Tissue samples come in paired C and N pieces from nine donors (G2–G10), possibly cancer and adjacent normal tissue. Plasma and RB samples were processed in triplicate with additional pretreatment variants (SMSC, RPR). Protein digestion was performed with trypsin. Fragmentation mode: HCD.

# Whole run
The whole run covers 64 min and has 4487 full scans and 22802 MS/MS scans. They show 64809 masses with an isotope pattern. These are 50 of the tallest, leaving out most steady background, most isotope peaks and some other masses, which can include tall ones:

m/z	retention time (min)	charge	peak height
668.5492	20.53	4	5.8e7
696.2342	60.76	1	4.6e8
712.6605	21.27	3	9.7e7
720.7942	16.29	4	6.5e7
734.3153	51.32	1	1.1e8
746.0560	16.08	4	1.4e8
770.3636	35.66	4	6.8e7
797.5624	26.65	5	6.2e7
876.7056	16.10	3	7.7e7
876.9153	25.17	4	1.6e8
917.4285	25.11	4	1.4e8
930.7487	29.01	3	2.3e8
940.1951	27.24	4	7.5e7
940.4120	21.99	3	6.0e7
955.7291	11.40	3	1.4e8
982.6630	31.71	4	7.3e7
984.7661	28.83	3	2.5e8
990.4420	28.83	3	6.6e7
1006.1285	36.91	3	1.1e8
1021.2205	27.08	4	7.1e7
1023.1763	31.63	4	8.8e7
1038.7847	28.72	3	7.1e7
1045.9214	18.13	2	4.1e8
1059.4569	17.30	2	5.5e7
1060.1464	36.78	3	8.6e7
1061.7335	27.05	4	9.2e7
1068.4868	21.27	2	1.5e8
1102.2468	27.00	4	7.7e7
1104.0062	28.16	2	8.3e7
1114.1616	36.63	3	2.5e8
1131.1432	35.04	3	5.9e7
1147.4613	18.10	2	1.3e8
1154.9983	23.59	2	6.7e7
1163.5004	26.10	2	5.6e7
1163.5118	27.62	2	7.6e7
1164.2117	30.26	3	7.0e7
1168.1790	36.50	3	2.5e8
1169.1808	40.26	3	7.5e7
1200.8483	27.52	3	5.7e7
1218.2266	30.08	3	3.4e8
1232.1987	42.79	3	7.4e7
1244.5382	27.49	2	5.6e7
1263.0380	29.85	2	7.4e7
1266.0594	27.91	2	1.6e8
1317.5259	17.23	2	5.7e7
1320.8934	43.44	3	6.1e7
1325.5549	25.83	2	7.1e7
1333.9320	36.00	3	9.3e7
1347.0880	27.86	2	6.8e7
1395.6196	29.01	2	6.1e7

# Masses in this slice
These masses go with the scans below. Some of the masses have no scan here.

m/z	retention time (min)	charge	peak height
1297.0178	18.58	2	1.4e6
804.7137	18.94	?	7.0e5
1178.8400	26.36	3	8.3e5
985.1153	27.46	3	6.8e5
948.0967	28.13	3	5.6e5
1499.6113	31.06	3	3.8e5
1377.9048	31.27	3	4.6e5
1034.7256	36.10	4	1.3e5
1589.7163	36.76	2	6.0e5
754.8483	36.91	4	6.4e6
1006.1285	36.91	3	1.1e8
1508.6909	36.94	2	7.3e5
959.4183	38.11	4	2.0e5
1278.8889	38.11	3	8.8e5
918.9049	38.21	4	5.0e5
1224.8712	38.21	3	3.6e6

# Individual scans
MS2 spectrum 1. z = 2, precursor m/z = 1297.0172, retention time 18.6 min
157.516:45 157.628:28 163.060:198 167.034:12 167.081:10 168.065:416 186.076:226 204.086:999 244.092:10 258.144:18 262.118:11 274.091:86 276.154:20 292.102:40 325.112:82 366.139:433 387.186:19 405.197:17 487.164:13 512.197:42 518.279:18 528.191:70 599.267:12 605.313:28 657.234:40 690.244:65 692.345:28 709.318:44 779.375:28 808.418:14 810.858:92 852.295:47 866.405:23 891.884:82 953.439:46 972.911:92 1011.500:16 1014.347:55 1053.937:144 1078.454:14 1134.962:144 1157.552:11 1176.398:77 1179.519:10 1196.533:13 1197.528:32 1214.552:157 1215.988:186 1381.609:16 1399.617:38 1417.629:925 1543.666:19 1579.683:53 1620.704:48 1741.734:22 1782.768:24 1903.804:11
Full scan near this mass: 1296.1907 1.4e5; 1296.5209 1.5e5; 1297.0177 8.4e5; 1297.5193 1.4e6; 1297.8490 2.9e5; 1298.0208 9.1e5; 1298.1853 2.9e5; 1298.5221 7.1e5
First choice: FNSSSSSLEEK with an N-glycan of about 1378 Da, composition not settled
How sure: highly likely, 90%
Assignments: 276.15 -> y2 +EK, 405.20 -> y3 +E, 518.28 -> y4 +L, 605.31 -> y5 +S, 692.35 -> y6 +S, 779.38 -> y7 +S, 866.41 -> y8 +S, 953.44 -> y9 +S, 262.12 -> b2 +FN, 258.14 -> y2-H2O, 387.19 -> y3-H2O, 168.07 -> HexNAc-2H2O oxonium, 186.08 -> HexNAc-H2O oxonium, 204.09 -> HexNAc oxonium, 366.14 -> HexHexNAc oxonium, 528.19 -> Hex2HexNAc oxonium, 709.32 -> Y1²⁺, 810.86 -> Y2²⁺, 891.88 -> Y3²⁺, 972.91 -> Y4²⁺, 1053.94 -> Y5²⁺, 1214.55 -> Y0, 1417.63 -> Y1, 1620.70 -> Y2, 1782.77 -> Y3

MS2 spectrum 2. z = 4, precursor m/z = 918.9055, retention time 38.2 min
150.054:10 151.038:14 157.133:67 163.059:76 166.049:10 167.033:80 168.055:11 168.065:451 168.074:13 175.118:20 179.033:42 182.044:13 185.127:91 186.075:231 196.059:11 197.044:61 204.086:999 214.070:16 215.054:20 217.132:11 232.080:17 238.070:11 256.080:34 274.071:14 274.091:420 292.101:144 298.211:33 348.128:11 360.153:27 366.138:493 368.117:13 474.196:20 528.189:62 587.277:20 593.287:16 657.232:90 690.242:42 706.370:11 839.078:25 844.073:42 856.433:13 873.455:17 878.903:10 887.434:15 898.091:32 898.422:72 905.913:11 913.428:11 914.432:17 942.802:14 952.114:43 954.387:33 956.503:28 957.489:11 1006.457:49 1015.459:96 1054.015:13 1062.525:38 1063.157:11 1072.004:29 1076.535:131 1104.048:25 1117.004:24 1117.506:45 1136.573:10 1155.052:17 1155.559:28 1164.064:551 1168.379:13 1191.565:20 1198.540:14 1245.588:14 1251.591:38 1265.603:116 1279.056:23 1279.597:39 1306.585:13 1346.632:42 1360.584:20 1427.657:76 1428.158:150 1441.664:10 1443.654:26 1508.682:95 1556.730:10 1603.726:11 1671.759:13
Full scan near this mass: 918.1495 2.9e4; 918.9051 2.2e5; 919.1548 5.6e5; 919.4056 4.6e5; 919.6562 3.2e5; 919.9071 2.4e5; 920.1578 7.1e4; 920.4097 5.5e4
First choice: ALLPFDNLHDDPC(cam)LLTN(HexNAc3Hex4NeuAc1)R
How sure: highly likely, 90%
Assignments: 175.12 -> y1 +R, 873.46 -> y7, 185.13 -> b2 +AL, 298.21 -> b3 +L, 1136.57 -> b10, 1251.59 -> b11 +D, 1508.68 -> b13 +PC(cam), 856.43 -> y7-NH3, 157.13 -> a2, 168.07 -> HexNAc-2H2O oxonium, 186.08 -> HexNAc-H2O oxonium, 204.09 -> HexNAc oxonium, 274.09 -> NeuAc-H2O oxonium, 292.10 -> NeuAc oxonium, 366.14 -> HexHexNAc oxonium, 528.19 -> Hex2HexNAc oxonium, 657.23 -> HexHexNAcNeuAc oxonium, 844.07 -> Y2³⁺, 898.09 -> Y3³⁺, 952.11 -> Y4³⁺, 1062.53 -> Y0²⁺, 1164.06 -> Y1²⁺, 1265.60 -> Y2²⁺, 1346.63 -> Y3²⁺, 1427.66 -> Y4²⁺, 360.15 -> PFD internal, 368.12 -> HDD internal, 474.20 -> PFDN internal, 587.28 -> PFDNL internal, 898.42 -> Y3³⁺ M+1, 1428.16 -> Y4²⁺ M+1

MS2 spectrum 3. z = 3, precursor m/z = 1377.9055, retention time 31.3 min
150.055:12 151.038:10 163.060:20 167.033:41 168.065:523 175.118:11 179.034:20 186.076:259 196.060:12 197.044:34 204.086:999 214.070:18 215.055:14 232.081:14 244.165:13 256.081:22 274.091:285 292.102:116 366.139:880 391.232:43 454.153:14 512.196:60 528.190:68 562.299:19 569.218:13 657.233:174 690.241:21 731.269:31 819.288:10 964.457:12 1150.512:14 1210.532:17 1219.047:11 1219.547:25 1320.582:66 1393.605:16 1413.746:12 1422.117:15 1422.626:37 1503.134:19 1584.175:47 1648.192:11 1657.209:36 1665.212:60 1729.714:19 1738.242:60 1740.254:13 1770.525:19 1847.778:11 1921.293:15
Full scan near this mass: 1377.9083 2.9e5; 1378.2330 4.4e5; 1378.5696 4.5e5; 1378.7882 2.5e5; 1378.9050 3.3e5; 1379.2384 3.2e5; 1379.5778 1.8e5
First choice: QLSC(cam)VANQN(HexNAc3Hex4Fuc1NeuAc1)GSQADC(cam)ELGNPFK
How sure: highly likely, 90%
Assignments: 391.23 -> y3 +PFK, 562.30 -> y5 +GN, 964.46 -> y8 +C(cam)EL, 1150.51 -> y10 +AD, 1422.63 -> y13 +GSQ, 168.07 -> HexNAc-2H2O oxonium, 186.08 -> HexNAc-H2O oxonium, 204.09 -> HexNAc oxonium, 274.09 -> NeuAc-H2O oxonium, 292.10 -> NeuAc oxonium, 366.14 -> HexHexNAc oxonium, 512.20 -> HexHexNAcFuc oxonium, 528.19 -> Hex2HexNAc oxonium, 657.23 -> HexHexNAcNeuAc oxonium, 1219.05 -> Y0²⁺, 1320.58 -> Y1²⁺, 1393.61 -> Y1+Fuc²⁺, 1422.12 -> Y2²⁺, 1503.13 -> Y3²⁺, 1584.18 -> Y4²⁺, 1665.21 -> Y5²⁺, 1219.55 -> Y0²⁺ M+1

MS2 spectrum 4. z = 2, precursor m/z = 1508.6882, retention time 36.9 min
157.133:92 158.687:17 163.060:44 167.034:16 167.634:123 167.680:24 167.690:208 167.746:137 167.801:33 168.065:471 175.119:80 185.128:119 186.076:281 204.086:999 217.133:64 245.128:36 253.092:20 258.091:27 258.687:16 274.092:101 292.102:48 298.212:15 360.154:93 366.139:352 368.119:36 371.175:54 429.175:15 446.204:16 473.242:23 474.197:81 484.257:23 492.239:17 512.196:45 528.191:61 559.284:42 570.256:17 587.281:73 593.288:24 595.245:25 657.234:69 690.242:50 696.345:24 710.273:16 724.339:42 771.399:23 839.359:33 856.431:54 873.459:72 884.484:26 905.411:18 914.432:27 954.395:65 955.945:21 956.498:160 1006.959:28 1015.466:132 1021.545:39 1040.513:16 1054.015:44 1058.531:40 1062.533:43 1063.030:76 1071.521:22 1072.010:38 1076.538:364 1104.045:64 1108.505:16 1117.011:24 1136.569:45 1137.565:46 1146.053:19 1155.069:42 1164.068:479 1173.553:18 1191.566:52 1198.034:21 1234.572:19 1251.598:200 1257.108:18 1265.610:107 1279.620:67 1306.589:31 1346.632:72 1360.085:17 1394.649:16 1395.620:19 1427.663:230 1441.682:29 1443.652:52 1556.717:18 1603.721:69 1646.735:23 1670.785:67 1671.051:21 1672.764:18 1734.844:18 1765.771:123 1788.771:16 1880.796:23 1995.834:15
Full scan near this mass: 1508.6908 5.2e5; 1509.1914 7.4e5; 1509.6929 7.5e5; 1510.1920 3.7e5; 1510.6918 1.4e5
First choice: ALLPFDNLHDDPC(cam)LLTNR carrying about 892 Da of N-glycan of unsettled composition
How sure: highly likely, 90%
Assignments: 175.12 -> y1 +R, 873.46 -> y7, 185.13 -> b2 +AL, 298.21 -> b3 +L, 771.40 -> b7, 884.48 -> b8 +L, 1021.55 -> b9 +H, 1136.57 -> b10 +D, 1251.60 -> b11 +D, 1734.84 -> b15, 856.43 -> y7-NH3, 905.41 -> y15-NH3²⁺, 1234.57 -> b11-NH3, 157.13 -> a2, 168.07 -> HexNAc-2H2O oxonium, 186.08 -> HexNAc-H2O oxonium, 204.09 -> HexNAc oxonium, 366.14 -> HexHexNAc oxonium, 528.19 -> Hex2HexNAc oxonium, 1062.53 -> Y0²⁺, 1164.07 -> Y1²⁺, 1265.61 -> Y2²⁺, 1346.63 -> Y3²⁺, 1427.66 -> Y4²⁺, 217.13 -> PF-CO internal, 245.13 -> PF internal, 253.09 -> HD internal, 258.09 -> PC(cam) internal, 360.15 -> PFD internal, 368.12 -> HDD internal, 371.18 -> PC(cam)L internal, 474.20 -> PFDN internal, 484.26 -> PC(cam)LL internal, 587.28 -> PFDNL internal, 724.34 -> PFDNLH internal, 1063.03 -> Y0²⁺ M+1, 1137.57 -> b10 M+1

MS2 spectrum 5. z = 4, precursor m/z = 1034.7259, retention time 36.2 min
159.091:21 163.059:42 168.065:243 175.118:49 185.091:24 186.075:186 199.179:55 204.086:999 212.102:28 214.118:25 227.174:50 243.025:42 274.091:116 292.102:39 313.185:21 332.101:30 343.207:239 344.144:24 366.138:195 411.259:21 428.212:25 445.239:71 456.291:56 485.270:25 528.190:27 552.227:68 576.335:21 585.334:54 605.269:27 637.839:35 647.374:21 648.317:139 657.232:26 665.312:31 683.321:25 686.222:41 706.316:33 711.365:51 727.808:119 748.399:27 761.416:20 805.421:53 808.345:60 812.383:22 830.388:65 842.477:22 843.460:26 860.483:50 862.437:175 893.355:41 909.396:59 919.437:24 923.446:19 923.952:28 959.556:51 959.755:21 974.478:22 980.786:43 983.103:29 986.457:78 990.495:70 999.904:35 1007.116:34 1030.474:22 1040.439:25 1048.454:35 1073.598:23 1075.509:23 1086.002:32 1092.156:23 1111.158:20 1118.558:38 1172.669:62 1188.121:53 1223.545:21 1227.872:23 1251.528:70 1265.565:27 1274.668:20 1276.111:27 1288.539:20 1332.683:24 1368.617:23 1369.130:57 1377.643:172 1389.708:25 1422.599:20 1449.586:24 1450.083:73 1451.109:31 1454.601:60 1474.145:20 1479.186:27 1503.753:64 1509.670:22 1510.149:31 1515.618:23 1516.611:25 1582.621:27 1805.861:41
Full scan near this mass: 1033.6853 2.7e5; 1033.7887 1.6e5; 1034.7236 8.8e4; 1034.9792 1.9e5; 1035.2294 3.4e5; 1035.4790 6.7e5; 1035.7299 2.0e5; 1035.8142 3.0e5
First choice: EPLDDLFPNDEDDPGQGIQQQHSSAAAAAQQGGYEIPAR
How sure: highly likely, 90%
Assignments: 175.12 -> y1 +R, 343.21 -> y3 +PA, 456.29 -> y4 +I, 585.33 -> y5 +E, 748.40 -> y6 +Y, 805.42 -> y7 +G, 862.44 -> y8 +G, 990.50 -> y9 +Q, 1118.56 -> y10 +Q, 683.32 -> b6, 830.39 -> b7 +F, 1515.62 -> b13, 1474.15 -> b28²⁺, 1509.67 -> b29²⁺ +A, 552.23 -> b5-H2O, 665.31 -> b6-H2O, 812.38 -> b7-H2O, 1030.47 -> parent-NH3⁴⁺, 1516.61 -> b13 M+1

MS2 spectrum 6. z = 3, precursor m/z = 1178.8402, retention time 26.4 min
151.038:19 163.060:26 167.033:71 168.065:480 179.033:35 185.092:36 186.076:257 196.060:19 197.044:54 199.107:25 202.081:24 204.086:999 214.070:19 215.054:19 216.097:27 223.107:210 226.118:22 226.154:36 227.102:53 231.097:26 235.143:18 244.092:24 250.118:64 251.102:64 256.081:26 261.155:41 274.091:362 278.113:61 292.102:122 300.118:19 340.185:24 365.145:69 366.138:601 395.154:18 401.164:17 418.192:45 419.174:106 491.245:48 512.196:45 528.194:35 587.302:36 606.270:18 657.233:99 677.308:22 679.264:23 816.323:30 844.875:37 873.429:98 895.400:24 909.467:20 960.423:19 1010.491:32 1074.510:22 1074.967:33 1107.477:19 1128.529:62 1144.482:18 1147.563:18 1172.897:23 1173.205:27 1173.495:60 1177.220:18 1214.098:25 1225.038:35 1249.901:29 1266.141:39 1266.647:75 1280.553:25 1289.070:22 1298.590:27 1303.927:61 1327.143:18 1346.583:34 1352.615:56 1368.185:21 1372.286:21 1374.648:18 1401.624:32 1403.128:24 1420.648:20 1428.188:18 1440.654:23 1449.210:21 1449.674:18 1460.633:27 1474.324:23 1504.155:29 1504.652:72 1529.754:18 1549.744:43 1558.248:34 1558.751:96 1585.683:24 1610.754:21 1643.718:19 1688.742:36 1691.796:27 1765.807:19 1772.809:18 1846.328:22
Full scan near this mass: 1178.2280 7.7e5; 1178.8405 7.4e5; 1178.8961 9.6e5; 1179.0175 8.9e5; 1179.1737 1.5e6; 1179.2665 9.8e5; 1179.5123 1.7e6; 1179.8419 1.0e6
First choice: SYNYSDLDQSNVTEETPEGEEHHPVADTENK
How sure: almost certain, 99%
Assignments: 261.16 -> y2 +NK, 491.25 -> y4 +TE, 606.27 -> y5 +D, 677.31 -> y6 +A, 873.43 -> y8 +PV, 1010.49 -> y9 +H, 1688.74 -> y15, 844.88 -> y15²⁺, 895.40 -> y16²⁺ +T, 1074.97 -> y19²⁺ +TEE, 1225.04 -> y22²⁺ +SNV, 1289.07 -> y23²⁺ +Q, 1346.58 -> y24²⁺ +D, 1403.13 -> y25²⁺ +L, 1460.63 -> y26²⁺ +D, 1504.16 -> y27²⁺ +S, 1585.68 -> y28²⁺ +Y, 251.10 -> b2 +SY, 365.15 -> b3 +N, 1280.55 -> y23-NH3²⁺, 223.11 -> a2, 1504.65 -> y27²⁺ M+1

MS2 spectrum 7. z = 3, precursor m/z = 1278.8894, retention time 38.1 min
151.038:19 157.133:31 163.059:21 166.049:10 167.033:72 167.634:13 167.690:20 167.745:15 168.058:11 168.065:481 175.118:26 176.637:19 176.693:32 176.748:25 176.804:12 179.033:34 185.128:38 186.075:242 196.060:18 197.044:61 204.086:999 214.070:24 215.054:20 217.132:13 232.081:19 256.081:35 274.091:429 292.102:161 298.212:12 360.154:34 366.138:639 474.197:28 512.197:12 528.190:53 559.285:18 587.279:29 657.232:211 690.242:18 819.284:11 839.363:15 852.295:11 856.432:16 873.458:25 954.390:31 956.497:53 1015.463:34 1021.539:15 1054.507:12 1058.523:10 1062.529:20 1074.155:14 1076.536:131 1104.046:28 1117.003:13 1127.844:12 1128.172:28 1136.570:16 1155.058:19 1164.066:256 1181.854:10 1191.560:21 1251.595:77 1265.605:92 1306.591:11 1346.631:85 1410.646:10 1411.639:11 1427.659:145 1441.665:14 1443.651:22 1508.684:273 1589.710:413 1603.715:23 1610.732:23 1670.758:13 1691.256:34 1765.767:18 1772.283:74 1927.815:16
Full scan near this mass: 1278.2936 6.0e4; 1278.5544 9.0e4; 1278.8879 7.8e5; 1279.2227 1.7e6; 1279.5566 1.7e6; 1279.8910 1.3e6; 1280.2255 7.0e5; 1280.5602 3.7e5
First choice: ALLPFDNLHDDPC(cam)LLTNR plus an N-glycan near 1711 Da; its composition is open
How sure: highly likely, 90%
Assignments: 175.12 -> y1 +R, 873.46 -> y7, 185.13 -> b2 +AL, 298.21 -> b3 +L, 1021.54 -> b9, 1136.57 -> b10 +D, 1251.60 -> b11 +D, 1508.68 -> b13 +PC(cam), 856.43 -> y7-NH3, 157.13 -> a2, 168.07 -> HexNAc-2H2O oxonium, 186.08 -> HexNAc-H2O oxonium, 204.09 -> HexNAc oxonium, 274.09 -> NeuAc-H2O oxonium, 292.10 -> NeuAc oxonium, 366.14 -> HexHexNAc oxonium, 528.19 -> Hex2HexNAc oxonium, 657.23 -> HexHexNAcNeuAc oxonium, 1062.53 -> Y0²⁺, 1164.07 -> Y1²⁺, 1265.61 -> Y2²⁺, 1346.63 -> Y3²⁺, 1427.66 -> Y4²⁺, 360.15 -> PFD internal, 474.20 -> PFDN internal, 587.28 -> PFDNL internal

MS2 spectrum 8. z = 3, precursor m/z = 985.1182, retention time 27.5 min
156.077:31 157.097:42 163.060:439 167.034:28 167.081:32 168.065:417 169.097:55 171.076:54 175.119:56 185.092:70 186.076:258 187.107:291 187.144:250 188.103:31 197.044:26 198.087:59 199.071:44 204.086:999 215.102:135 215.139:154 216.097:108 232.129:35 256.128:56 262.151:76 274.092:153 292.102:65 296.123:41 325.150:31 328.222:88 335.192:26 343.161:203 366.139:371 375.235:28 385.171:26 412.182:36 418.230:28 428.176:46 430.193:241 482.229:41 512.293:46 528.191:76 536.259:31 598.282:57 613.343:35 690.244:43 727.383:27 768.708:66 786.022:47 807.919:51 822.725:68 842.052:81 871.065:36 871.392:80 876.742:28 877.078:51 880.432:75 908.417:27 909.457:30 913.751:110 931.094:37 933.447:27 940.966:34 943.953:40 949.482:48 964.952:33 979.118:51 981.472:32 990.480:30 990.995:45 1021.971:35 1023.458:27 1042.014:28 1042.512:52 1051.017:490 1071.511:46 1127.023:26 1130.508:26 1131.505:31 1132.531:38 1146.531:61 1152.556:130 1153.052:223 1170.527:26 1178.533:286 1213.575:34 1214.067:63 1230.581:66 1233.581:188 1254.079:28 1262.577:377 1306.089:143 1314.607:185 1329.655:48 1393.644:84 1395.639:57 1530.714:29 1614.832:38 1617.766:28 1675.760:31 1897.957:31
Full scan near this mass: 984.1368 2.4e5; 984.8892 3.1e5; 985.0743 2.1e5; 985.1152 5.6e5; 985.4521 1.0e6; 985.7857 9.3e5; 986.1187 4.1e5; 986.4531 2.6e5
First choice: DVQSPAPSENPDVSHPEEESNIIM(ox)STK
How sure: almost certain, 99%
Assignments: 335.19 -> y3 +STK, 482.23 -> y4 +M(ox), 909.46 -> y8, 1393.64 -> y12, 1530.71 -> y13 +H, 1617.77 -> y14 +S, 964.95 -> y17²⁺ +PDV, 1021.97 -> y18²⁺ +N, 1178.53 -> y21²⁺ +PSE, 1214.07 -> y22²⁺ +A, 1262.58 -> y23²⁺ +P, 1306.09 -> y24²⁺ +S, 871.07 -> y24³⁺, 913.75 -> y25³⁺ +Q, 215.10 -> b2 +DV, 343.16 -> b3 +Q, 430.19 -> b4 +S, 598.28 -> b6 +PA, 418.23 -> y4-CH4SO, 1329.66 -> y12-CH4SO, 1146.53 -> y21-CH4SO²⁺, 1230.58 -> y23-CH4SO²⁺, 1254.08 -> y23-NH3²⁺, 325.15 -> b3-H2O, 412.18 -> b4-H2O, 187.11 -> a2, 979.12 -> parent-H2O³⁺, 256.13 -> SPA internal, 385.17 -> APSE internal, 428.18 -> PSEN internal, 871.39 -> y24³⁺ M+1

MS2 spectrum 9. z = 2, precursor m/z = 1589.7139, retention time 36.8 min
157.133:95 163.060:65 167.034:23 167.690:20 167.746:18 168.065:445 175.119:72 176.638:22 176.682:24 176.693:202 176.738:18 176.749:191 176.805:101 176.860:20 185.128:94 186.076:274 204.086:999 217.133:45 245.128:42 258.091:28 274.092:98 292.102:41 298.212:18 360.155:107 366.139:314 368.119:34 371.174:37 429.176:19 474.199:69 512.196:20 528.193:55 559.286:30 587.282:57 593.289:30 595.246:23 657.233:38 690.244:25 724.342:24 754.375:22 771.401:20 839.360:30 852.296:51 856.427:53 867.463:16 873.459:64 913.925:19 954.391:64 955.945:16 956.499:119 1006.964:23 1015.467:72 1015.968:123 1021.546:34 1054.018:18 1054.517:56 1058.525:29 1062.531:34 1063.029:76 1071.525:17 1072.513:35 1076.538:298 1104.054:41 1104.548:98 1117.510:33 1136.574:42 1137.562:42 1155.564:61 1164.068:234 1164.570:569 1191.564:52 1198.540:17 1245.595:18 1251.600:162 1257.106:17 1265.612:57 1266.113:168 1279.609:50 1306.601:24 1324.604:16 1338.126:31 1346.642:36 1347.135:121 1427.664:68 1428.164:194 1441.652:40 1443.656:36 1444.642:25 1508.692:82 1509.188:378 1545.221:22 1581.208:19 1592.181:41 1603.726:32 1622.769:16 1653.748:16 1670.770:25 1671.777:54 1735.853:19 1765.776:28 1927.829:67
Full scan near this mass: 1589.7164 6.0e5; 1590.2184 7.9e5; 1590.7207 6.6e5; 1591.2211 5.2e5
First choice: ALLPFDNLHDDPC(cam)LLTNR carrying about 1054 Da of N-glycan of unsettled composition
How sure: highly likely, 90%
Assignments: 175.12 -> y1 +R, 873.46 -> y7, 913.93 -> y15²⁺, 185.13 -> b2 +AL, 298.21 -> b3 +L, 771.40 -> b7, 1021.55 -> b9 +LH, 1136.57 -> b10 +D, 1251.60 -> b11 +D, 1508.69 -> b13 +PC(cam), 856.43 -> y7-NH3, 754.38 -> b7-NH3, 867.46 -> b8-NH3, 157.13 -> a2, 168.07 -> HexNAc-2H2O oxonium, 186.08 -> HexNAc-H2O oxonium, 204.09 -> HexNAc oxonium, 366.14 -> HexHexNAc oxonium, 528.19 -> Hex2HexNAc oxonium, 1062.53 -> Y0²⁺, 1164.07 -> Y1²⁺, 1265.61 -> Y2²⁺, 1346.64 -> Y3²⁺, 1427.66 -> Y4²⁺, 217.13 -> PF-CO internal, 245.13 -> PF internal, 258.09 -> PC(cam) internal, 360.16 -> PFD internal, 368.12 -> HDD internal, 371.17 -> PC(cam)L internal, 474.20 -> PFDN internal, 587.28 -> PFDNL internal, 724.34 -> PFDNLH internal, 1063.03 -> Y0²⁺ M+1, 1164.57 -> Y1²⁺ M+1, 1266.11 -> Y2²⁺ M+1, 1428.16 -> Y4²⁺ M+1

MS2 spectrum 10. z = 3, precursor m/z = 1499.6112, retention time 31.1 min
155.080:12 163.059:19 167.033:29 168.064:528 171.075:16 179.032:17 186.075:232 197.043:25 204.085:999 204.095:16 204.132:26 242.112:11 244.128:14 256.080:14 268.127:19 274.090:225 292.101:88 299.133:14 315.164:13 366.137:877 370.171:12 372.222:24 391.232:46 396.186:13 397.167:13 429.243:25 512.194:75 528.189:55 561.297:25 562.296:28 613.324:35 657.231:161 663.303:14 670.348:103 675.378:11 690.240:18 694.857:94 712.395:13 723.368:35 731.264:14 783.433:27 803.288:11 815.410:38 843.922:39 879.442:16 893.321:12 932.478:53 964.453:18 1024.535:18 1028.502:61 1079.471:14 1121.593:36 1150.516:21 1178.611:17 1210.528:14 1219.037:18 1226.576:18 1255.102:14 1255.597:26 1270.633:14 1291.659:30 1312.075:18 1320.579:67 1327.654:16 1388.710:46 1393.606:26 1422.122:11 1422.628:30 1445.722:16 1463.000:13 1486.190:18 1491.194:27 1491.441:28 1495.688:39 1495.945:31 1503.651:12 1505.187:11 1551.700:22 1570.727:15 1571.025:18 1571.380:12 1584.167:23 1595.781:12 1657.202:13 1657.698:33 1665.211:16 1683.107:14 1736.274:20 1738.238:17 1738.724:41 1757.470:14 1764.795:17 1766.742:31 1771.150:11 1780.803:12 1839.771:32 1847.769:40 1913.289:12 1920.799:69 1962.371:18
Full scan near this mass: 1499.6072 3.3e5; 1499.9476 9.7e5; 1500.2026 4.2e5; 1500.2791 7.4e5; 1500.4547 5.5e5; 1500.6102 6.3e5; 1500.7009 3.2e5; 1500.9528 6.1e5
First choice: QLSC(cam)VANQN(HexNAc4Hex5Fuc1NeuAc1)GSQADC(cam)ELGNPFK
How sure: highly likely, 90%
Assignments: 391.23 -> y3 +PFK, 562.30 -> y5 +GN, 675.38 -> y6 +L, 964.45 -> y8 +C(cam)E, 1079.47 -> y9 +D, 1150.52 -> y10 +A, 1422.63 -> y13 +GSQ, 168.06 -> HexNAc-2H2O oxonium, 186.08 -> HexNAc-H2O oxonium, 204.09 -> HexNAc oxonium, 274.09 -> NeuAc-H2O oxonium, 292.10 -> NeuAc oxonium, 366.14 -> HexHexNAc oxonium, 512.19 -> HexHexNAcFuc oxonium, 528.19 -> Hex2HexNAc oxonium, 657.23 -> HexHexNAcNeuAc oxonium, 1219.04 -> Y0²⁺, 1320.58 -> Y1²⁺, 1393.61 -> Y1+Fuc²⁺, 1422.12 -> Y2²⁺, 1584.17 -> Y4²⁺, 1665.21 -> Y5²⁺

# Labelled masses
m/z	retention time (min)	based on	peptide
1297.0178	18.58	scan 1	FNSSSSSLEEK, glycosylated (about 1378 Da of glycan, composition uncertain)
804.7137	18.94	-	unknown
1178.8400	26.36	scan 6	SYNYSDLDQSNVTEETPEGEEHHPVADTENK
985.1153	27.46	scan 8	DVQSPAPSENPDVSHPEEESNIIM(ox)STK
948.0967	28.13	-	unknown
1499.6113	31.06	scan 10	QLSC(cam)VANQN(HexNAc4Hex5Fuc1NeuAc1)GSQADC(cam)ELGNPFK
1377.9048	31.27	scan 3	QLSC(cam)VANQN(HexNAc3Hex4Fuc1NeuAc1)GSQADC(cam)ELGNPFK
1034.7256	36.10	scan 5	EPLDDLFPNDEDDPGQGIQQQHSSAAAAAQQGGYEIPAR
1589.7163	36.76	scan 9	ALLPFDNLHDDPC(cam)LLTNR carrying about 1054 Da of N-glycan of unsettled composition
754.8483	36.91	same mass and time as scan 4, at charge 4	ALLPFDNLHDDPC(cam)LLTNR plus an N-glycan near 892 Da; its composition is open
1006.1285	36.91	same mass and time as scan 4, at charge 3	ALLPFDNLHDDPC(cam)LLTNR with an N-glycan of about 892 Da, composition not settled
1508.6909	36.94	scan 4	ALLPFDNLHDDPC(cam)LLTNR plus an N-glycan near 892 Da; its composition is open
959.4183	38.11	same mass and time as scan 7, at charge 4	ALLPFDNLHDDPC(cam)LLTNR, glycosylated (about 1711 Da of glycan, composition uncertain)
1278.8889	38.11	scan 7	ALLPFDNLHDDPC(cam)LLTNR plus an N-glycan near 1711 Da; its composition is open
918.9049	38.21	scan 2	ALLPFDNLHDDPC(cam)LLTN(HexNAc3Hex4NeuAc1)R
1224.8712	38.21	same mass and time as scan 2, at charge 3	ALLPFDNLHDDPC(cam)LLTN(HexNAc3Hex4NeuAc1)R